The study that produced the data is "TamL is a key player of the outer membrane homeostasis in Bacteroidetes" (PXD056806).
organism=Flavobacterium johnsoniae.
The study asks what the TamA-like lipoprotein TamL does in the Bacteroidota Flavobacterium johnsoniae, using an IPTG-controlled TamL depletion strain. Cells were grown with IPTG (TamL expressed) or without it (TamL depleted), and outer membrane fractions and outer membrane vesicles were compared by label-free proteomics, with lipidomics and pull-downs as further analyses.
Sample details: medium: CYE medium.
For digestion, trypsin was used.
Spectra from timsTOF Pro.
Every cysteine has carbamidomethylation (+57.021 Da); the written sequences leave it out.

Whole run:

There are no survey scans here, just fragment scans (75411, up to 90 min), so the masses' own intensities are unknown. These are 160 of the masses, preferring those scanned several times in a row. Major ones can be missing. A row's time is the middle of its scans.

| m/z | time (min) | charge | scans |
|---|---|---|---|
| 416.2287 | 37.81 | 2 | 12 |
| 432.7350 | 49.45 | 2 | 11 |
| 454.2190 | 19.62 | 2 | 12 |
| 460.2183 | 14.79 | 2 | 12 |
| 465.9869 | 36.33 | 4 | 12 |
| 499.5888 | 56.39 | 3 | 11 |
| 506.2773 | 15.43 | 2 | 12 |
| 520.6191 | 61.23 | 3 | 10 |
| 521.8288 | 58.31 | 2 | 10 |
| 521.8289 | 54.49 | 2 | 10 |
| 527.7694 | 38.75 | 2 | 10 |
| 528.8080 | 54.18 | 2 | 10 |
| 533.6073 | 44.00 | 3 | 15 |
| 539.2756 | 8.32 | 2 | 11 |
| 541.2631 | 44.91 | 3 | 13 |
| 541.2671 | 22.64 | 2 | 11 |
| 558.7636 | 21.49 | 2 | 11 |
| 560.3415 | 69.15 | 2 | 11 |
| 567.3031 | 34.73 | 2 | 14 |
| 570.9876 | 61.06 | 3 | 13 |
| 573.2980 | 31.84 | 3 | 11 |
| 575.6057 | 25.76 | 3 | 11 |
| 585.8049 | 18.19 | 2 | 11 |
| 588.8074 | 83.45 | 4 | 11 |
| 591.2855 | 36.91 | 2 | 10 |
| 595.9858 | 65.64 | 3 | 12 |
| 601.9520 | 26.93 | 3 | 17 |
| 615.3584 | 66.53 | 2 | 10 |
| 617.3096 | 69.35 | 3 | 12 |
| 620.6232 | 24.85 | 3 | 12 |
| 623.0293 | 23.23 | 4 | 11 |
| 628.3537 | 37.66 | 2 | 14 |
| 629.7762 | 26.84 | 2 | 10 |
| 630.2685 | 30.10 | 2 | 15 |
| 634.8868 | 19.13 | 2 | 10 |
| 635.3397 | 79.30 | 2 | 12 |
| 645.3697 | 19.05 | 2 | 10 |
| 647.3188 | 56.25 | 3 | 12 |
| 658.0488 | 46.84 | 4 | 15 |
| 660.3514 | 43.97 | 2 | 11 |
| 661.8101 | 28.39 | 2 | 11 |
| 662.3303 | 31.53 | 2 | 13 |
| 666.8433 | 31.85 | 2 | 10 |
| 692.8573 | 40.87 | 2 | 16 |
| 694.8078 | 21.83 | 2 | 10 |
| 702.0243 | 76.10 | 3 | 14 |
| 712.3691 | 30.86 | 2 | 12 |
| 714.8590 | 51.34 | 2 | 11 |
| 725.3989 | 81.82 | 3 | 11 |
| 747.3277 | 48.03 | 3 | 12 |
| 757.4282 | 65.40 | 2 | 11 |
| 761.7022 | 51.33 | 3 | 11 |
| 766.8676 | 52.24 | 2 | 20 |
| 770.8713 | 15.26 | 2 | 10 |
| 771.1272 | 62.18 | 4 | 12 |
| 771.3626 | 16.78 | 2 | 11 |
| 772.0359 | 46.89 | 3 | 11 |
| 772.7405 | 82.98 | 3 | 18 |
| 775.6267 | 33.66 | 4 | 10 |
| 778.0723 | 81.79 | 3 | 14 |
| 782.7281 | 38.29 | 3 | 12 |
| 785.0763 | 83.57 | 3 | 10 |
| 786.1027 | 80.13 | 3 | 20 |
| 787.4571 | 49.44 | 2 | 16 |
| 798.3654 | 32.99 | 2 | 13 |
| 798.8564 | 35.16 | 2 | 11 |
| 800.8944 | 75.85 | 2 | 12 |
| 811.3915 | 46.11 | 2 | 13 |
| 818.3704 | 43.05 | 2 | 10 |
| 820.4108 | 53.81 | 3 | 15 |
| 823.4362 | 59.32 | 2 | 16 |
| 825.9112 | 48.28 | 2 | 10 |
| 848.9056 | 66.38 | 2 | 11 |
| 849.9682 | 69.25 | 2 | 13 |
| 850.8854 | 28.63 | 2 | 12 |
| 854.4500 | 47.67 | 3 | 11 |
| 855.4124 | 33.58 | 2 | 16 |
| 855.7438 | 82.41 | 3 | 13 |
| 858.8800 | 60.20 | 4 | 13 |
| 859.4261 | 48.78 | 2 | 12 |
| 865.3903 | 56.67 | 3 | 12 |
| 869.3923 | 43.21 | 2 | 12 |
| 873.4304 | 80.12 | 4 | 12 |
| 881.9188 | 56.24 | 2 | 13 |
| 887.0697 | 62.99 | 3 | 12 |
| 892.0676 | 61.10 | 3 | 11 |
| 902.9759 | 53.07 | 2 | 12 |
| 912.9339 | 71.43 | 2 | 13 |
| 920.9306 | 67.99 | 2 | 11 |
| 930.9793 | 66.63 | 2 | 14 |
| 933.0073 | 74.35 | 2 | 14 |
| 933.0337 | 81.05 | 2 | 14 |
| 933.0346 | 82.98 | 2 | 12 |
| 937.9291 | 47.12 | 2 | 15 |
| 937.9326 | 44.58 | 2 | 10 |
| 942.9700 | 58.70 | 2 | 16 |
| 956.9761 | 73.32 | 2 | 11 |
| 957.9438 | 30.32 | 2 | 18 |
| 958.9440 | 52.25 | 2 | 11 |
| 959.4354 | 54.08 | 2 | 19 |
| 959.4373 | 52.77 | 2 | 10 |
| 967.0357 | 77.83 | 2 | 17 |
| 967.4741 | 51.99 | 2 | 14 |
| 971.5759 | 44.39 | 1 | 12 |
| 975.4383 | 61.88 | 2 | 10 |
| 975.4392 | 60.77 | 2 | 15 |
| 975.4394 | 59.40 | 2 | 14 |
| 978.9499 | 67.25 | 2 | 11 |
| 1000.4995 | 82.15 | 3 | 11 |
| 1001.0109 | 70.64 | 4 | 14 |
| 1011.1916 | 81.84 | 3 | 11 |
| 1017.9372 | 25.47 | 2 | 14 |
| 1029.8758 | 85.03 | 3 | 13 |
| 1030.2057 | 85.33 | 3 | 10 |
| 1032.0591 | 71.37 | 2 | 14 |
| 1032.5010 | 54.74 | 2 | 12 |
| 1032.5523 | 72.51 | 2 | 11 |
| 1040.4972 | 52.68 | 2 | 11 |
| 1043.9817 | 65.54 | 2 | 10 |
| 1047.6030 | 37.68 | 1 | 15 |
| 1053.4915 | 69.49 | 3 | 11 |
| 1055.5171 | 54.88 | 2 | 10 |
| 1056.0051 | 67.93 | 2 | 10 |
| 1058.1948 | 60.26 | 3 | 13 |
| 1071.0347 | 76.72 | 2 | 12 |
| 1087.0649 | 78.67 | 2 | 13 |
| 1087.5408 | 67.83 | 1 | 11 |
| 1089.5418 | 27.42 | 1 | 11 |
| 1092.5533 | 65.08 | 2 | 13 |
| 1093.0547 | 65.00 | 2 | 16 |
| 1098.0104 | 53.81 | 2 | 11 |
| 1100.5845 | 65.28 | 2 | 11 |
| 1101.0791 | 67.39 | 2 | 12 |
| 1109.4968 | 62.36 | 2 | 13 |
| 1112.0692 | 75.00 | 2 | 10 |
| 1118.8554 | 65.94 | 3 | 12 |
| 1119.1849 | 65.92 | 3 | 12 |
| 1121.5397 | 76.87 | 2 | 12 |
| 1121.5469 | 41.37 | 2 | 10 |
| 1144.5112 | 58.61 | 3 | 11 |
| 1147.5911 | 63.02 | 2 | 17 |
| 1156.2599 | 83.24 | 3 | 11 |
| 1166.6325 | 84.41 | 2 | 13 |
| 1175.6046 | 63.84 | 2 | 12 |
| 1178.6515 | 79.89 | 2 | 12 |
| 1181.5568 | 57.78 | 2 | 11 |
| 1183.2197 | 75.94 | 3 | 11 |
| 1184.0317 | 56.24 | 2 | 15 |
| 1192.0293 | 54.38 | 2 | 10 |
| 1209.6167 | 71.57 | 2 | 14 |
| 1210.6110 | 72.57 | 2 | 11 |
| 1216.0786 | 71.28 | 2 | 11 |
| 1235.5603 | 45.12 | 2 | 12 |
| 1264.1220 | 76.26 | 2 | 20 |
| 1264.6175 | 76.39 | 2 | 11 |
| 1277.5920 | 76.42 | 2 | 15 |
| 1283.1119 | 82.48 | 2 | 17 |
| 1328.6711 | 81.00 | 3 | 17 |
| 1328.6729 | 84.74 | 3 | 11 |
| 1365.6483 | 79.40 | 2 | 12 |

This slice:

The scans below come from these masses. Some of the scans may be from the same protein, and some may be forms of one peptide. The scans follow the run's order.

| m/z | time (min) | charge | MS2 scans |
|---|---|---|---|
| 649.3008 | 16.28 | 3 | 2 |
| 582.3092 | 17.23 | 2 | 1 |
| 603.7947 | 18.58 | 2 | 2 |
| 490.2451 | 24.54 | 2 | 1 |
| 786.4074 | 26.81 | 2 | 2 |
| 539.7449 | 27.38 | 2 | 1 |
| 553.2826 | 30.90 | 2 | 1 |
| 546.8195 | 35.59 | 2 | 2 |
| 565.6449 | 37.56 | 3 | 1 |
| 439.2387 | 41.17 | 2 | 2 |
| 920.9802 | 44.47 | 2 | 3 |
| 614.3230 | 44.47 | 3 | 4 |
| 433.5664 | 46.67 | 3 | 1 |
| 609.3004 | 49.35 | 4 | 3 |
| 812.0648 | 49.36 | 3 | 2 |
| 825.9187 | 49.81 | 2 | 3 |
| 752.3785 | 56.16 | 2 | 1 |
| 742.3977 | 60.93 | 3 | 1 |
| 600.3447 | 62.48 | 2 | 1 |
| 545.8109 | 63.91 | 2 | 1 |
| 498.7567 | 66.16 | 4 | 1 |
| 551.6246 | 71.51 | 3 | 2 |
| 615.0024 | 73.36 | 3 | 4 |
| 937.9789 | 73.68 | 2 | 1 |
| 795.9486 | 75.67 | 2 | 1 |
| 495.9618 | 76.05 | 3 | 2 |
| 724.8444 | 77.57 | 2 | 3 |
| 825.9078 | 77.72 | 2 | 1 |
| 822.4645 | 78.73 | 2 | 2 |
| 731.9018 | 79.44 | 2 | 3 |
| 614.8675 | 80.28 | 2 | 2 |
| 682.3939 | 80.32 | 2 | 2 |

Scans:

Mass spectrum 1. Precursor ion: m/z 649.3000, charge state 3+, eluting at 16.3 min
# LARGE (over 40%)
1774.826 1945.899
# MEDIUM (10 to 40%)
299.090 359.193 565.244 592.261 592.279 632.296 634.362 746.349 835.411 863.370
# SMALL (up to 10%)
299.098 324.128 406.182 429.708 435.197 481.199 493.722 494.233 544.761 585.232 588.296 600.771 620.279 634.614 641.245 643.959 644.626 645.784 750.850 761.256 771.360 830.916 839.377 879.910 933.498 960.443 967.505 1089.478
Leading candidate: GNPHTVHNEVDAHFDEK
Reliability: 90%
From: Hemoglobin (SAMN05444388_101350, A0A1M5GC71) (or a close relative)
Ion assignments: 324.13 [int. DAH] | 406.18 [b(4)] | 493.72 [b(9)++] | 588.30 [b(6)-H2O] | 592.26 [b(11)-NH3++] | 600.77 [b(11)++] | 746.35 [y(6)] | 839.38 [y(14)++] | 960.44 [y(8)] | 1089.48 [y(9)] | 1774.83 [y(15)]

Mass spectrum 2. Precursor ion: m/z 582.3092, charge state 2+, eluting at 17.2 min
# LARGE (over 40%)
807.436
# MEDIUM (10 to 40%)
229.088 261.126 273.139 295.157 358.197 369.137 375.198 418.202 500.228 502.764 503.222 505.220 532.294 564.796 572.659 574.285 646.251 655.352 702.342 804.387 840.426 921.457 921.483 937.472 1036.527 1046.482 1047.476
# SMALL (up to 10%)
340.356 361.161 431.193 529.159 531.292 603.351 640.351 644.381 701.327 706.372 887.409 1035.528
Leading candidate: KNNYILENR
Reliability: 99%
From: Amidophosphoribosyltransferase (SAMN05444388_101811, A0A1M6Q1S5)
Ion assignments: 418.20 [y(3)] | 503.22 [b(4)-NH3] | 531.29 [y(4)] | 644.38 [y(5)] | 807.44 [y(6)] | 921.48 [y(7)] | 1035.53 [y(8)]

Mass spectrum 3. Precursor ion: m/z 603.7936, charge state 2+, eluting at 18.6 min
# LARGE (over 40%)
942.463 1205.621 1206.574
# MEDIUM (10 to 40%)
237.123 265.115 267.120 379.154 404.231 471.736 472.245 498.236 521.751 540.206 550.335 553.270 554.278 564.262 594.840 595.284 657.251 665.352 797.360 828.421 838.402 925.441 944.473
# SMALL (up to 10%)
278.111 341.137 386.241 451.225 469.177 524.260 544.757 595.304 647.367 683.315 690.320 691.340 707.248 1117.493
Leading candidate: TYNYDFQKK
Reliability: 99%
From: Phosphatidate phosphatase APP1 catalytic domain-containing protein (Fjoh_1861, A5FIS0)
Ion assignments: 237.12 [a(2)] | 265.12 [b(2)] | 278.11 [int. YN] | 386.24 [y(3)-NH3] | 471.74 [y(7)++] | 540.21 [int. NYDF] | 544.76 [y(8)-NH3++] | 550.34 [y(4)] | 553.27 [y(8)++] | 595.28 [prec-NH3++] | 657.25 [b(5)] | 665.35 [y(5)] | 828.42 [y(6)] | 925.44 [y(7)-NH3] | 942.46 [y(7)] | 1206.57 [prec]

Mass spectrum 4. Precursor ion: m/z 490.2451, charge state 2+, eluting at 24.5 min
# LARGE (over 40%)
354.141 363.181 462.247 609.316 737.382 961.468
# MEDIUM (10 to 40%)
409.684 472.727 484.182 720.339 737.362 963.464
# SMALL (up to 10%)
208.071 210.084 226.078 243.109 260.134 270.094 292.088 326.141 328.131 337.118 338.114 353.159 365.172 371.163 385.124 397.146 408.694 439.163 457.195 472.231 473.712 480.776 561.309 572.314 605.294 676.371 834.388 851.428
Leading candidate: QNQFVMGR
Reliability: 99%
From: Transcription termination factor Rho (SAMN05444388_102193, A0A1M5INY9)
Ion assignments: 226.08 [b(2)-NH3] | 243.11 [b(2)] | 353.16 [b(3)-H2O] | 354.14 [b(3)-NH3] | 363.18 [y(3)] | 371.16 [b(3)] | 462.25 [y(4)] | 609.32 [y(5)] | 720.34 [y(6)-NH3] | 737.38 [y(6)] | 834.39 [y(7)-NH3] | 851.43 [y(7)]

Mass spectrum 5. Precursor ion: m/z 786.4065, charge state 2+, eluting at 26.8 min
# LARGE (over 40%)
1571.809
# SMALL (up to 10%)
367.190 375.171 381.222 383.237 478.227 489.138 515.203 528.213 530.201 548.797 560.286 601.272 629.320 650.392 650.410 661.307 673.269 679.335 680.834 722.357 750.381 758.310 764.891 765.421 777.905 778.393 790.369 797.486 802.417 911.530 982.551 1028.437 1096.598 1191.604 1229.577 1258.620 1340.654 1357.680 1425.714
Leading candidate: TITCNANFIRPHK
Reliability: 98%
From: Phosphatidate phosphatase APP1 catalytic domain-containing protein (Fjoh_1861, A5FIS0)
Ion assignments: 375.17 [int. ITC] | 381.22 [y(3)] | 548.80 [y(9)++] | 650.41 [y(5)] | 661.31 [b(6)] | 679.34 [y(11)++] | 758.31 [b(7)-NH3] | 777.91 [prec-NH3++] | 797.49 [y(6)] | 911.53 [y(7)] | 982.55 [y(8)] | 1096.60 [y(9)] | 1191.60 [b(10)] | 1340.65 [y(11)-NH3] | 1357.68 [y(11)] | 1425.71 [b(12)] | 1571.81 [prec]

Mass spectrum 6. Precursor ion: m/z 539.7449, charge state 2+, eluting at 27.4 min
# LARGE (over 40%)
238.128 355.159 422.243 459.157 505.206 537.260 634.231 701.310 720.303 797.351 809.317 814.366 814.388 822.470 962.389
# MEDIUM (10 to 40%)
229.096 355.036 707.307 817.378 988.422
Compared with scan 3, this peptide measures about 128.10 Da lighter. Moved by the same mass: that scan's y(4) to 422.24 (y(3) here), y(5) to 537.26 (y(4) here), y(7) to 814.37 (y(6) here).
Leading candidate: TYNYDFQK
Reliability: 90%
From: Phosphatidate phosphatase APP1 catalytic domain-containing protein (Fjoh_1861, A5FIS0)
Ion assignments: 422.24 [y(3)] | 537.26 [y(4)] | 797.35 [y(6)-NH3] | 814.37 [y(6)]

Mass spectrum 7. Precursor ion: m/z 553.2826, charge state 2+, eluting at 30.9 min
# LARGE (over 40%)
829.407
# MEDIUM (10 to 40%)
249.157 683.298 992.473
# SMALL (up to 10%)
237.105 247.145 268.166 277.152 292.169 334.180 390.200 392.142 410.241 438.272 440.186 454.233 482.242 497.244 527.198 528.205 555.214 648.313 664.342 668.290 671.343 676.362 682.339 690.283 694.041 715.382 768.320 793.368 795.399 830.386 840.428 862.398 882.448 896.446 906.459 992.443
Leading candidate: LYFEDYKK
Reliability: 98%
From: UDP-N-acetylglucosamine--N-acetylmuramyl-(pentapeptide) pyrophosphoryl-undecaprenol N-acetylglucosamine transferase (murG, A5FIY3)
Ion assignments: 249.16 [a(2)] | 277.15 [b(2)] | 392.14 [int. FED] | 438.27 [y(3)] | 668.29 [b(5)] | 682.34 [y(5)] | 829.41 [y(6)] | 992.47 [y(7)]

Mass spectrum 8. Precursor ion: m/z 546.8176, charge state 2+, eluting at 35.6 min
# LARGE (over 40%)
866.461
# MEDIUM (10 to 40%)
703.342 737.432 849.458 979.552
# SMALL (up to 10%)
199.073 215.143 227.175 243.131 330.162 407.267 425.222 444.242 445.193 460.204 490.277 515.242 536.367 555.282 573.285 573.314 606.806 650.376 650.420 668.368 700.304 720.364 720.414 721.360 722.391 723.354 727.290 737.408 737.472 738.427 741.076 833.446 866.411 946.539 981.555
Leading candidate: IIESDKIFK
Reliability: 99%
From: Uridine phosphorylase (Fjoh_2837, A5FG12)
Ion assignments: 227.18 [b(2)] | 407.27 [y(3)] | 425.22 [y(7)-NH3++] | 444.24 [int. SDKI] | 445.19 [int. IESD] | 460.20 [int. ESDK] | 490.28 [y(8)++] | 650.38 [y(5)] | 668.37 [b(6)-H2O] | 737.41 [y(6)] | 866.46 [y(7)] | 946.54 [b(8)] | 979.55 [y(8)]

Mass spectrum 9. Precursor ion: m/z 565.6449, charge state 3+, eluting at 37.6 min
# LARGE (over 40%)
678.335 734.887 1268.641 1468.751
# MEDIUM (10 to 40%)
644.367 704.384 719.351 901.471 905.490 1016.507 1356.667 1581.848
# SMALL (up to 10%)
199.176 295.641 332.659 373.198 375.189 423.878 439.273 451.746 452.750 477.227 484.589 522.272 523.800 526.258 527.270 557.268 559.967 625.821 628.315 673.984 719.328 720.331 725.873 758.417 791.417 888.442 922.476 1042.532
Leading candidate: LLLSPEHFNSANKPK
Reliability: 99%
From: ATPase/kinase involved in NAD metabolism-like protein (Fjoh_1586, A5FJJ4)
Ion assignments: 559.97 [prec-NH3+++] | 625.82 [y(11)-H2O++] | 644.37 [y(6)] | 678.34 [y(12)++] | 725.87 [y(13)-H2O++] | 734.89 [y(13)++] | 758.42 [y(7)] | 791.42 [y(14)++] | 888.44 [y(8)-NH3] | 905.49 [y(8)] | 1042.53 [y(9)] | 1268.64 [y(11)] | 1468.75 [y(13)] | 1581.85 [y(14)]

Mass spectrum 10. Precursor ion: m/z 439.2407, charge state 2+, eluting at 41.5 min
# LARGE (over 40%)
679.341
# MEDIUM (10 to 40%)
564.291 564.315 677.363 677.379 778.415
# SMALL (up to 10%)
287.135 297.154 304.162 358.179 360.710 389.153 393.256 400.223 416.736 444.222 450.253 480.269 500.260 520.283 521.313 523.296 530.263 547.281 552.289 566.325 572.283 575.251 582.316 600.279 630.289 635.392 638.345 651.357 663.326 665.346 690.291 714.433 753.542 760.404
Leading candidate: VVDFIER
Reliability: 98%
From: UDP-N-acetylglucosamine--N-acetylmuramyl-(pentapeptide) pyrophosphoryl-undecaprenol N-acetylglucosamine transferase (murG, A5FIY3)
Ion assignments: 287.14 [y(2)-NH3] | 304.16 [y(2)] | 400.22 [y(3)-NH3] | 547.28 [y(4)-NH3] | 564.32 [y(4)] | 679.34 [y(5)] | 760.40 [y(6)-H2O] | 778.42 [y(6)]

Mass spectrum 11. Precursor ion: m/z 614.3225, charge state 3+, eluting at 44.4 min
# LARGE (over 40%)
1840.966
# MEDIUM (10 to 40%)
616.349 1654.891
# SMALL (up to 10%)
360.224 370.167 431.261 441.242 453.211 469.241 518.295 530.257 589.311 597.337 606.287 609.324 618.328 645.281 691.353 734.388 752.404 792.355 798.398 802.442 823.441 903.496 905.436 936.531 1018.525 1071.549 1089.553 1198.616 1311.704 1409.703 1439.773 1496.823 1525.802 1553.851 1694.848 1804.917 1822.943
Leading candidate: YRFREALGELM(ox)NVAR
Reliability: 90%
From: Methionine--tRNA ligase (metG, A5FLM7)
Ion assignments: 606.29 [y(5)] | 609.32 [b(10)-H2O++] | 618.33 [b(10)++] | 752.40 [y(13)-H2O++] | 798.40 [b(13)++] | 905.44 [y(8)] | 1018.53 [y(9)] | 1071.55 [y(10)-H2O] | 1089.55 [y(10)]

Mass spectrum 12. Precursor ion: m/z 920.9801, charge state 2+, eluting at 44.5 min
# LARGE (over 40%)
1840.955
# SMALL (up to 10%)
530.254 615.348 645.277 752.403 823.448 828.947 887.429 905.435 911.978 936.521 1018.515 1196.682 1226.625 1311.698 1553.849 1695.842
Leading candidate: YRFREALGELM(ox)NVAR
Reliability: 60%
From: Methionine--tRNA ligase (metG, A5FLM7), if the peptide is right
Ion assignments: 752.40 [y(13)-H2O++] | 887.43 [y(8)-H2O] | 905.44 [y(8)] | 911.98 [prec-H2O++] | 936.52 [b(7)] | 1018.52 [y(9)] | 1840.96 [prec]

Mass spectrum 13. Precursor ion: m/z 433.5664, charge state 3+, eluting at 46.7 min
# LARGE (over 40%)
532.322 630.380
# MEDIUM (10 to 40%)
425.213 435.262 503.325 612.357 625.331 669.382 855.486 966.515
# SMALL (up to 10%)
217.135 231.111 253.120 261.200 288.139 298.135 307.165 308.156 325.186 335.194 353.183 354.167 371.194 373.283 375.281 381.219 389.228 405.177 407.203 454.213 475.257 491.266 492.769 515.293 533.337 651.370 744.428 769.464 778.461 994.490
Leading candidate: NSIESVHPFLR
Reliability: 90%
From: Amidophosphoribosyltransferase (SAMN05444388_101811, A0A1M6Q1S5)
Ion assignments: 298.14 [b(3)-NH3] | 335.19 [y(5)++] | 492.77 [y(8)++] | 515.29 [y(4)-NH3] | 532.32 [y(4)] | 669.38 [y(5)] | 855.49 [y(7)] | 966.52 [y(8)-H2O]

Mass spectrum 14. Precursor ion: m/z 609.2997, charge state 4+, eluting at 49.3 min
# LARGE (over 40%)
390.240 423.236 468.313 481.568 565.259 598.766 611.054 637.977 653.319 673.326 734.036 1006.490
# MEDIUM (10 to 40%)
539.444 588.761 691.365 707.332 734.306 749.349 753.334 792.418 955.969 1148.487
Leading candidate: THIATPIEEHLNECVHYATAK
Reliability: 90%
From: ATPase/kinase involved in NAD metabolism-like protein (Fjoh_1586, A5FJJ4)
Ion assignments: 390.24 [y(4)] | 423.24 [b(4)] | 481.57 [y(12)+++] | 653.32 [y(11)++] | 673.33 [y(6)-NH3] | 955.97 [y(16)++] | 1006.49 [y(17)++]

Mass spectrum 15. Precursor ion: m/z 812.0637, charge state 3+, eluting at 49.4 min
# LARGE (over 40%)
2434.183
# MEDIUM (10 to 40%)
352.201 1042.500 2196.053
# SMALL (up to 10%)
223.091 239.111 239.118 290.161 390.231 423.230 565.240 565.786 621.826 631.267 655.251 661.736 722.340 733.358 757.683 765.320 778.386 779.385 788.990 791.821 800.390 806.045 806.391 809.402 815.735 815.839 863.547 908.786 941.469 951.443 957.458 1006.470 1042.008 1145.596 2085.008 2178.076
Same neutral mass as scan 14, at another charge and at about the same time. Recurring here: scan 14's b(4), y(4) and y(17)++.
Leading candidate: THIATPIEEHLNECVHYATAK
Reliability: 90%
From: ATPase/kinase involved in NAD metabolism-like protein (Fjoh_1586, A5FJJ4)
Ion assignments: 239.11 [b(2)] | 352.20 [b(3)] | 390.23 [y(4)] | 423.23 [b(4)] | 621.83 [b(11)++] | 806.05 [prec-H2O+++] | 806.39 [prec-NH3+++] | 1006.47 [y(17)++] | 1042.01 [y(18)++] | 2178.08 [y(19)-H2O] | 2196.05 [y(19)]

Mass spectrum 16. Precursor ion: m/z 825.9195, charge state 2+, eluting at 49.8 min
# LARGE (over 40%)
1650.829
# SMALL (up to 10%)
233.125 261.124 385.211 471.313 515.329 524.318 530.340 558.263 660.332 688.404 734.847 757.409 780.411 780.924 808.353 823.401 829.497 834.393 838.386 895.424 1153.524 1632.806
Leading candidate: KANAICVAYENLER
Reliability: 90%
From: UDP-N-acetylglucosamine--N-acetylmuramyl-(pentapeptide) pyrophosphoryl-undecaprenol N-acetylglucosamine transferase (murG, A5FIY3)
Ion assignments: 660.33 [y(5)] | 757.41 [b(7)] | 823.40 [y(6)] | 1153.52 [y(9)] | 1650.83 [prec]

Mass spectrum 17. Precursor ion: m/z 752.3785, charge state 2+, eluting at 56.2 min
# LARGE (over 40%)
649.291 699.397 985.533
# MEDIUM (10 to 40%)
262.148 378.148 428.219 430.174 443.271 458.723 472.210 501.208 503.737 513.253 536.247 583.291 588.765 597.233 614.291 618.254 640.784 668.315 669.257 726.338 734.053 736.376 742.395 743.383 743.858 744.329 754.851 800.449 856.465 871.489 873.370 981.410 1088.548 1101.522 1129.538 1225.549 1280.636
Leading candidate: CGSTLNATDLINPK
Reliability: 90%
From: Methionine--tRNA ligase (metG, A5FLM7)
Ion assignments: 501.21 [b(5)-H2O] | 699.40 [y(6)] | 743.38 [prec-H2O++] | 743.86 [prec-NH3++] | 800.45 [y(7)] | 871.49 [y(8)] | 985.53 [y(9)] | 1129.54 [b(11)-NH3]

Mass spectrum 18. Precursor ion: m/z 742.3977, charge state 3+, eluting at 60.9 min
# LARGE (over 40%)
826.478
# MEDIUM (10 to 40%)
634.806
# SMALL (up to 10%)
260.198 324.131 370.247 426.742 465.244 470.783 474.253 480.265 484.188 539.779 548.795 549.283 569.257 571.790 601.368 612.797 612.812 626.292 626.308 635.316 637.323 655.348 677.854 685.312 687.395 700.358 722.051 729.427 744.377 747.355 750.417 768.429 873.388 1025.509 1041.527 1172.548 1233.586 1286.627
Leading candidate: LNTSNKHKM(ox)ESIPVCLIPK
Reliability: 60%
From: a variant or close relative of NH(3)-dependent NAD(+) synthetase (SAMN05444388_101113, A0A1M5FUR6), if the peptide is right
Ion assignments: 634.81 [b(11)-H2O++] | 700.36 [b(12)++] | 729.43 [y(6)] | 826.48 [y(7)] | 1286.63 [b(11)]

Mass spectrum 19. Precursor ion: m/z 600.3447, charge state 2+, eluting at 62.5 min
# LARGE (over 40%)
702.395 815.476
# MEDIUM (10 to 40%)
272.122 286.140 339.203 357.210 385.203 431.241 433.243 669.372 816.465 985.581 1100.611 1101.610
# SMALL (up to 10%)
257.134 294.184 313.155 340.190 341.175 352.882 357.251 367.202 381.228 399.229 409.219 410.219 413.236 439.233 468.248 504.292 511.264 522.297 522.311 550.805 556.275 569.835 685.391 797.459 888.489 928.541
Leading candidate: VDGILTGIHFK
Reliability: 99%
From: Efflux transporter, RND family, MFP subunit (Fjoh_0906, A5FLI1)
Ion assignments: 272.12 [b(3)] | 286.14 [int. DGI] | 294.18 [y(2)] | 367.20 [b(4)-H2O] | 385.20 [b(4)] | 409.22 [int. TGIH] | 431.24 [y(3)] | 550.81 [y(10)++] | 702.40 [y(6)] | 797.46 [y(7)-H2O] | 815.48 [y(7)] | 888.49 [b(9)-H2O] | 985.58 [y(9)] | 1100.61 [y(10)] | 1101.61 [y(10) isotope]

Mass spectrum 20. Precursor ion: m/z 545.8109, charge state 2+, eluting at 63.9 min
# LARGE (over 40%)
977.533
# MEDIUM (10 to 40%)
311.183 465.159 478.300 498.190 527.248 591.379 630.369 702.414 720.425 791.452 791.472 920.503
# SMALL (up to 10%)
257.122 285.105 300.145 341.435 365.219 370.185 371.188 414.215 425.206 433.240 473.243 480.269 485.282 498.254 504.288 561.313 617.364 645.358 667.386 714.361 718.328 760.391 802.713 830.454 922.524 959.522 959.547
Leading candidate: IGEAELLFAK
Reliability: 99%
From: Methionine--tRNA ligase (metG, A5FLM7)
Ion assignments: 365.22 [y(3)] | 371.19 [b(4)] | 478.30 [y(4)] | 480.27 [y(9)-H2O++] | 591.38 [y(5)] | 702.41 [y(6)-H2O] | 720.43 [y(6)] | 791.47 [y(7)] | 920.50 [y(8)] | 959.52 [y(9)-H2O] | 977.53 [y(9)]

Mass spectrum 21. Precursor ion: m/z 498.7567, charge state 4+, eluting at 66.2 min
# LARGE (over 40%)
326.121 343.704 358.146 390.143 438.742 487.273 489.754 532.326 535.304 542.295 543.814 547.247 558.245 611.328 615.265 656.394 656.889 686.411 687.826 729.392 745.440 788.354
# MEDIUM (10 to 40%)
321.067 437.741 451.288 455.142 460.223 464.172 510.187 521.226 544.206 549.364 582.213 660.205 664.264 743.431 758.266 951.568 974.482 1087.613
Leading candidate: GYANEEELIVMGHVFKR
Reliability: 90%
From: Phosphatidate phosphatase APP1 catalytic domain-containing protein (Fjoh_1861, A5FIS0)
Ion assignments: 343.70 [y(5)++] | 437.74 [y(7)++] | 487.27 [y(8)++] | 532.33 [y(4)-NH3] | 535.30 [y(9)-NH3++] | 543.81 [y(9)++] | 664.26 [b(6)] | 686.41 [y(5)] | 729.39 [y(12)++] | 743.43 [y(6)]

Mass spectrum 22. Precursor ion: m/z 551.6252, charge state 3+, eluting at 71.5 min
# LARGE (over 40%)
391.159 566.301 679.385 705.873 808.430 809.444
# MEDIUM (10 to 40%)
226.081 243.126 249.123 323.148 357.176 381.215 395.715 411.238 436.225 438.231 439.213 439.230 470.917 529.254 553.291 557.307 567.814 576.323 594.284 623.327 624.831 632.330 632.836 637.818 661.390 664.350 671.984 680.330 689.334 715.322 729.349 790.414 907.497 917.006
Leading candidate: ELFENLVELGQHPK
Reliability: 99%
From: Amidophosphoribosyltransferase (SAMN05444388_101811, A0A1M6Q1S5)
Ion assignments: 323.15 [int. GQH] | 357.18 [int. ENL] | 391.16 [int. FEN] | 395.72 [y(7)-H2O++] | 436.23 [int. LGQH] | 470.92 [y(12)+++] | 566.30 [y(5)] | 567.81 [y(10)++] | 623.33 [y(11)-H2O++] | 632.33 [y(11)++] | 632.84 [y(11)++ isotope] | 679.39 [y(6)] | 705.87 [y(12)++] | 729.35 [b(6)-NH3] | 790.41 [y(7)-H2O] | 808.43 [y(7)] | 907.50 [y(8)]

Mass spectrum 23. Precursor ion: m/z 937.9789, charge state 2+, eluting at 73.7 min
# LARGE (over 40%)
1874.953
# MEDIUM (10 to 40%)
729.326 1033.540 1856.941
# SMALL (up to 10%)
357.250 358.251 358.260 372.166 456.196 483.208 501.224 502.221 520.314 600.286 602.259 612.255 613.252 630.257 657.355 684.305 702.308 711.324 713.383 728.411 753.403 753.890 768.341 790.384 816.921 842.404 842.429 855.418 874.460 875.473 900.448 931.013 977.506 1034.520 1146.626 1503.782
Leading candidate: EIEEEVLGTFAHYPIK
Reliability: 70%
Runners-up: EIEEEVLGTFAHYPLK (25%)
I/L variants: identical fragment masses.
From: AAA ATPase (Fjoh_0999, A5FL82)
Ion assignments for the first candidate: 357.25 [y(3)] | 372.17 [int. AHY] | 483.21 [b(4)-H2O] | 501.22 [b(4)] | 520.31 [y(4)] | 612.26 [b(5)-H2O] | 630.26 [b(5)] | 711.32 [b(6)-H2O] | 728.41 [y(6)] | 729.33 [b(6)] | 816.92 [y(14)++] | 842.40 [b(7)] | 875.47 [y(7)] | 1033.54 [y(9)] | 1146.63 [y(10)] | 1503.78 [y(13)] | 1874.95 [prec]

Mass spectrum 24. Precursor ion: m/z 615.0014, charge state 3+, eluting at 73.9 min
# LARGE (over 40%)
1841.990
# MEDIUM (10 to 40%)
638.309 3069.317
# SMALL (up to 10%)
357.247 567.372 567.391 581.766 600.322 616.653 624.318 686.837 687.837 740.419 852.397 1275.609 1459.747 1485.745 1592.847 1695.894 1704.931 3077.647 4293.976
Leading candidate: not identified
Seems to contain ions of: HLDDRNTFYLPIPLK, charge 3, m/z 614.67; its peaks: 357.25 [y(3)] | 852.40 [b(7)] | 1275.61 [b(10)] | 1485.75 [b(12)] | 1695.89 [b(14)] | 1704.93 [y(14)]

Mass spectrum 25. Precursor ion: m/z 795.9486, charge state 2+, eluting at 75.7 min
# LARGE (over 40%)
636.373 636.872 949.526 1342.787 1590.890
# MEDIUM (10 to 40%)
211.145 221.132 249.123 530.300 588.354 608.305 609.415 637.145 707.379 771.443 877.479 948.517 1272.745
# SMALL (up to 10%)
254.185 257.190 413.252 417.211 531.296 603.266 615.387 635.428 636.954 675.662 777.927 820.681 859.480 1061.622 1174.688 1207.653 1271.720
Leading candidate: TFAPIIAGIVSMDKK
Reliability: 99%
From: Membrane-associated protein (SAMN05444388_101489, A0A1M5GND9)
Ion assignments: 211.15 [int. PI] | 221.13 [a(2)] | 249.12 [b(2)] | 417.21 [b(4)] | 530.30 [b(5)] | 531.30 [y(10)++] | 608.31 [y(5)] | 636.37 [y(12)++] | 636.87 [y(12)++ isotope] | 707.38 [y(6)] | 771.44 [b(8)] | 859.48 [y(8)-H2O] | 877.48 [y(8)] | 948.52 [y(9)] | 1061.62 [y(10)] | 1174.69 [y(11)] | 1271.72 [y(12)] | 1342.79 [y(13)] | 1590.89 [prec]

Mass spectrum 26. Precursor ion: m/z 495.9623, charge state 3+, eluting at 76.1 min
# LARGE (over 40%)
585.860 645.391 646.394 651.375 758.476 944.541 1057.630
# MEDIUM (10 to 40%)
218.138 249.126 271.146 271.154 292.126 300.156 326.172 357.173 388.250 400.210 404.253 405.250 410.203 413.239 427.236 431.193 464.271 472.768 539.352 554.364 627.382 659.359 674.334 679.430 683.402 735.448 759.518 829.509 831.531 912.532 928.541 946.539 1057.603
Leading candidate: AIMIIDALGALKEK
Reliability: 99%
From: ATPase/kinase involved in NAD metabolism-like protein (Fjoh_1586, A5FJJ4)
Ion assignments: 300.16 [int. IDA] | 404.25 [y(3)] | 413.24 [int. IIDA] | 472.77 [y(9)++] | 585.86 [y(11)++] | 627.38 [y(6)-H2O] | 645.39 [y(6)] | 651.38 [y(12)++] | 758.48 [y(7)] | 829.51 [y(8)] | 944.54 [y(9)] | 1057.63 [y(10)]

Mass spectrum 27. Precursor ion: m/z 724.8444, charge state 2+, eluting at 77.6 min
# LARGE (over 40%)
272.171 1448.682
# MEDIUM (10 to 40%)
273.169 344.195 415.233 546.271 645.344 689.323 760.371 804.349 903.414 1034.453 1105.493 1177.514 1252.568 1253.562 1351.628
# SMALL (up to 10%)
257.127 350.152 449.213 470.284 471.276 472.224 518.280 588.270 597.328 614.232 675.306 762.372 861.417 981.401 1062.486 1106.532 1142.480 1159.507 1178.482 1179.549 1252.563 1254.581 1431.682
Leading candidate: TNKEDTIGYHDR
Reliability: 90%
From: Lipoprotein (SAMN05444388_101856, A0A1M5HGW1)
Ion assignments: 344.20 [b(3)] | 588.27 [b(5)] | 689.32 [b(6)] | 760.37 [y(6)] | 861.42 [y(7)] | 1105.49 [y(9)] | 1448.68 [prec]

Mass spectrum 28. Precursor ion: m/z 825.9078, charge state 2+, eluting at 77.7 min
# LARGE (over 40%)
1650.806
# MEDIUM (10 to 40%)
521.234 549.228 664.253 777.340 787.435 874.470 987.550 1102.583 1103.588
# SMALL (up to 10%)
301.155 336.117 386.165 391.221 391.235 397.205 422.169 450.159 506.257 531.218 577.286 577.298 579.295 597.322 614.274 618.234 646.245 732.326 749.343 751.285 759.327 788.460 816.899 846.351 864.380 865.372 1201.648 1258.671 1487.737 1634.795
Leading candidate: YGDGGVDLSPIADLMK
Reliability: 99%
From: NH(3)-dependent NAD(+) synthetase (SAMN05444388_101113, A0A1M5FUR6)
Ion assignments: 336.12 [b(3)] | 391.24 [y(3)] | 397.21 [int. PIAD] | 422.17 [a(5)] | 450.16 [b(5)] | 506.26 [y(4)] | 521.23 [a(6)] | 531.22 [b(6)-H2O] | 549.23 [b(6)] | 577.30 [y(5)] | 646.25 [b(7)-H2O] | 664.25 [b(7)] | 749.34 [a(8)] | 759.33 [b(8)-H2O] | 777.34 [b(8)] | 787.44 [y(7)] | 816.90 [prec-H2O++] | 846.35 [b(9)-H2O] | 864.38 [b(9)] | 874.47 [y(8)] | 987.55 [y(9)] | 1102.58 [y(10)] | 1201.65 [y(11)] | 1258.67 [y(12)] | 1487.74 [y(15)] | 1650.81 [prec]

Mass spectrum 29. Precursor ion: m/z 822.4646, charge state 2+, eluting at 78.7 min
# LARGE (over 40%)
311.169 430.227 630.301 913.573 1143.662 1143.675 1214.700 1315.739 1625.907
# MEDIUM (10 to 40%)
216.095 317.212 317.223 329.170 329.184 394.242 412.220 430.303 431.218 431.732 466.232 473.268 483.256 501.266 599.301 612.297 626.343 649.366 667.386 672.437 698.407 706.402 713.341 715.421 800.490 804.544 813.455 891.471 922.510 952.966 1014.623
Leading candidate: NTLTAETLQELLAVK
Reliability: 99%
From: Amidophosphoribosyltransferase (SAMN05444388_101811, A0A1M6Q1S5)
Ion assignments: 216.10 [b(2)] | 311.17 [b(3)-H2O] | 317.22 [y(3)] | 329.18 [b(3)] | 412.22 [b(4)-H2O] | 430.23 [b(4)] | 430.30 [y(4)] | 483.26 [b(5)-H2O] | 501.27 [b(5)] | 612.30 [b(6)-H2O] | 630.30 [b(6)] | 649.37 [y(12)-H2O++] | 672.44 [y(6)] | 706.40 [y(13)-NH3++] | 713.34 [b(7)-H2O] | 800.49 [y(7)] | 813.46 [prec-H2O++] | 913.57 [y(8)] | 1014.62 [y(9)] | 1143.66 [y(10)] | 1214.70 [y(11)] | 1315.74 [y(12)]

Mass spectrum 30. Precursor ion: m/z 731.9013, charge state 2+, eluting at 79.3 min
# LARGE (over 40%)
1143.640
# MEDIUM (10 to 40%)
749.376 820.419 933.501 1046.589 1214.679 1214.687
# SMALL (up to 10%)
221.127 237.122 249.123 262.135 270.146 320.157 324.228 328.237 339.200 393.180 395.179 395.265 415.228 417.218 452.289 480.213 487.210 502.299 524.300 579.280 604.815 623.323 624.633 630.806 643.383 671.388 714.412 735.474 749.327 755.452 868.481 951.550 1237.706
Compared with scan 25, this peptide measures about 128.09 Da lighter. Shared peaks include that scan's b(2) and b(4). Moved by the same mass: scan 25's y(5) to 480.21 (y(4) here), y(6) to 579.28 (y(5) here), y(8) to 749.38 (y(7) here), y(9) to 820.42 (y(8) here), y(11) to 1046.59 (y(10) here).
Leading candidate: TFAPIIAGIVSMDK
Reliability: 99%
From: Membrane-associated protein (SAMN05444388_101489, A0A1M5GND9)
Ion assignments: 221.13 [a(2)] | 249.12 [b(2)] | 262.14 [y(2)] | 320.16 [b(3)] | 324.23 [int. PII] | 393.18 [y(3)] | 395.27 [int. APII] | 417.22 [b(4)] | 480.21 [y(4)] | 579.28 [y(5)] | 643.38 [b(6)] | 714.41 [b(7)] | 749.38 [y(7)] | 820.42 [y(8)] | 933.50 [y(9)] | 1046.59 [y(10)] | 1143.64 [y(11)] | 1214.68 [y(12)]

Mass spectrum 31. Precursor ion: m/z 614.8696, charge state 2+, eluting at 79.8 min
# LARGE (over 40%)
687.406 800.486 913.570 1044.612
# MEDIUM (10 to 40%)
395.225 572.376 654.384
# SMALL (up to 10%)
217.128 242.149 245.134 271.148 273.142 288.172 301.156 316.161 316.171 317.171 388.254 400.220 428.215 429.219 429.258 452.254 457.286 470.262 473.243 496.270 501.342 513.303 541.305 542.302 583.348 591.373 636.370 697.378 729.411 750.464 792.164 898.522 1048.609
Against scan 26, the neutral mass is about 257.14 Da lighter. Shifted by that mass: that scan's y(6) to 388.25 (y(4) here), y(7) to 501.34 (y(5) here), y(8) to 572.38 (y(6) here), y(9) to 687.41 (y(7) here), y(10) to 800.49 (y(8) here).
Leading candidate: AIMIIDALGALK
Reliability: 99%
From: ATPase/kinase involved in NAD metabolism-like protein (Fjoh_1586, A5FJJ4)
Ion assignments: 242.15 [int. ALG] | 288.17 [a(3)] | 316.17 [b(3)] | 388.25 [y(4)] | 429.26 [b(4)] | 457.29 [y(9)++] | 473.24 [int. MIID] | 501.34 [y(5)] | 572.38 [y(6)] | 687.41 [y(7)] | 800.49 [y(8)] | 898.52 [b(9)] | 913.57 [y(9)] | 1044.61 [y(10)]

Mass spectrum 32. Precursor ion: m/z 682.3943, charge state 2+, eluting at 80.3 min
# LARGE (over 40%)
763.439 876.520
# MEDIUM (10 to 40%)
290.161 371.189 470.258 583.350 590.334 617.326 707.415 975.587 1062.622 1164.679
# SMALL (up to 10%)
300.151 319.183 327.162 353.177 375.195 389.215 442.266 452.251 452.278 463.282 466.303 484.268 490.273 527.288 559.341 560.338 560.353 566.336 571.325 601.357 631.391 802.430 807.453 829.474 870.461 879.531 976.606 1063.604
Leading candidate: SITSVIGFLGEIK
Reliability: 90%
From: Transcription termination/antitermination protein NusG (nusG, A0A1M5U8Q4)
Ion assignments: 371.19 [b(4)-H2O] | 470.26 [b(5)-H2O] | 559.34 [y(5)] | 583.35 [b(6)-H2O] | 601.36 [b(6)] | 763.44 [y(7)] | 876.52 [y(8)] | 975.59 [y(9)] | 1062.62 [y(10)]

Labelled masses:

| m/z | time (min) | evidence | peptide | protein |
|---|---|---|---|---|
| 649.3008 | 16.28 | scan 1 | GNPHTVHNEVDAHFDEK | Hemoglobin (A0A1M5GC71) (or a close relative) |
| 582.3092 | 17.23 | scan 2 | KNNYILENR | Amidophosphoribosyltransferase (A0A1M6Q1S5) |
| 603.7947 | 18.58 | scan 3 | TYNYDFQKK | Phosphatidate phosphatase APP1 catalytic domain-containing protein (A5FIS0) |
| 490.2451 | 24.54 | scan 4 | QNQFVMGR | Transcription termination factor Rho (A0A1M5INY9) |
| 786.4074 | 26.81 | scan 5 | TITCNANFIRPHK | Phosphatidate phosphatase APP1 catalytic domain-containing protein (A5FIS0) |
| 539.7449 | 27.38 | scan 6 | TYNYDFQK | Phosphatidate phosphatase APP1 catalytic domain-containing protein (A5FIS0) |
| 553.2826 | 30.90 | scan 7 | LYFEDYKK | murG |
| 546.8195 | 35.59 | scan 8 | IIESDKIFK | Uridine phosphorylase (A5FG12) |
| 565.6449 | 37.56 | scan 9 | LLLSPEHFNSANKPK | ATPase/kinase involved in NAD metabolism-like protein (A5FJJ4) |
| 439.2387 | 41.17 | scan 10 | VVDFIER | murG |
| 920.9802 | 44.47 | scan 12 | YRFREALGELM(ox)NVAR (uncertain) | metG, if the peptide is right |
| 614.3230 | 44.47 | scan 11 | YRFREALGELM(ox)NVAR | metG |
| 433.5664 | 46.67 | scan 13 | NSIESVHPFLR | Amidophosphoribosyltransferase (A0A1M6Q1S5) |
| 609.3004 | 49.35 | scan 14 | THIATPIEEHLNECVHYATAK | ATPase/kinase involved in NAD metabolism-like protein (A5FJJ4) |
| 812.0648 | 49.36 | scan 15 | THIATPIEEHLNECVHYATAK | ATPase/kinase involved in NAD metabolism-like protein (A5FJJ4) |
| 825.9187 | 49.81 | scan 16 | KANAICVAYENLER | murG |
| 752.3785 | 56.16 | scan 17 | CGSTLNATDLINPK | metG |
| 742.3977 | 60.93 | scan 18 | LNTSNKHKM(ox)ESIPVCLIPK (uncertain) | a variant or close relative of NH(3)-dependent NAD(+) synthetase (A0A1M5FUR6), if the peptide is right |
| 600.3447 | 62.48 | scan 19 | VDGILTGIHFK | Efflux transporter, RND family, MFP subunit (A5FLI1) |
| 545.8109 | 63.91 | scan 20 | IGEAELLFAK | metG |
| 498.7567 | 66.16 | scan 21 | GYANEEELIVMGHVFKR | Phosphatidate phosphatase APP1 catalytic domain-containing protein (A5FIS0) |
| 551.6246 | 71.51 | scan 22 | ELFENLVELGQHPK | Amidophosphoribosyltransferase (A0A1M6Q1S5) |
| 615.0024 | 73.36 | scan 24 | not assigned | - |
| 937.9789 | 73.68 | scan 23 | EIEEEVLGTFAHYPIK (I or L uncertain) | AAA ATPase (A5FL82) |
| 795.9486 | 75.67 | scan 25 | TFAPIIAGIVSMDKK | Membrane-associated protein (A0A1M5GND9) |
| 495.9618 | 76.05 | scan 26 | AIMIIDALGALKEK | ATPase/kinase involved in NAD metabolism-like protein (A5FJJ4) |
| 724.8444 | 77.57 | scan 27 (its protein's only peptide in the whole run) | TNKEDTIGYHDR | Lipoprotein (A0A1M5HGW1) (rests on one peptide) |
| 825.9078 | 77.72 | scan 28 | YGDGGVDLSPIADLMK | NH(3)-dependent NAD(+) synthetase (A0A1M5FUR6) |
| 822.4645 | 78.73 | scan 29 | NTLTAETLQELLAVK | Amidophosphoribosyltransferase (A0A1M6Q1S5) |
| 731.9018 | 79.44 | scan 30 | TFAPIIAGIVSMDK | Membrane-associated protein (A0A1M5GND9) |
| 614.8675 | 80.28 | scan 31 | AIMIIDALGALK | ATPase/kinase involved in NAD metabolism-like protein (A5FJJ4) |
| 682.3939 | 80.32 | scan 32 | SITSVIGFLGEIK | nusG |

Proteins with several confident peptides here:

- Scans 2, 13, 22 and 29: 4 peptides of Amidophosphoribosyltransferase (SAMN05444388_101811, A0A1M6Q1S5). These scans cover residues 130-140, 162-175 and 389-412 of its 632 residues.
- Scans 3, 5, 6 and 21: 4 peptides of Phosphatidate phosphatase APP1 catalytic domain-containing protein (Fjoh_1861, A5FIS0). These scans cover residues 10-35 and 103-115 of its 320 residues.
- Scans 7, 10 and 16: 3 peptides of UDP-N-acetylglucosamine--N-acetylmuramyl-(pentapeptide) pyrophosphoryl-undecaprenol N-acetylglucosamine transferase (murG, A5FIY3). These scans cover residues 140-153, 231-238 and 246-252 of its 361 residues.
- Scans 9, 14, 15, 26 and 31: 4 peptides of ATPase/kinase involved in NAD metabolism-like protein (Fjoh_1586, A5FJJ4). These scans cover residues 176-189, 344-358 and 368-388 of its 704 residues.
- Scans 11, 17 and 20: 3 peptides of Methionine--tRNA ligase (metG, A5FLM7). These scans cover residues 163-176, 444-458 and 563-572 of its 711 residues. Scan 12 may belong here too.
- Scans 25 and 30: 2 peptides of Membrane-associated protein (SAMN05444388_101489, A0A1M5GND9). These scans cover residues 145-159 of its 226 residues.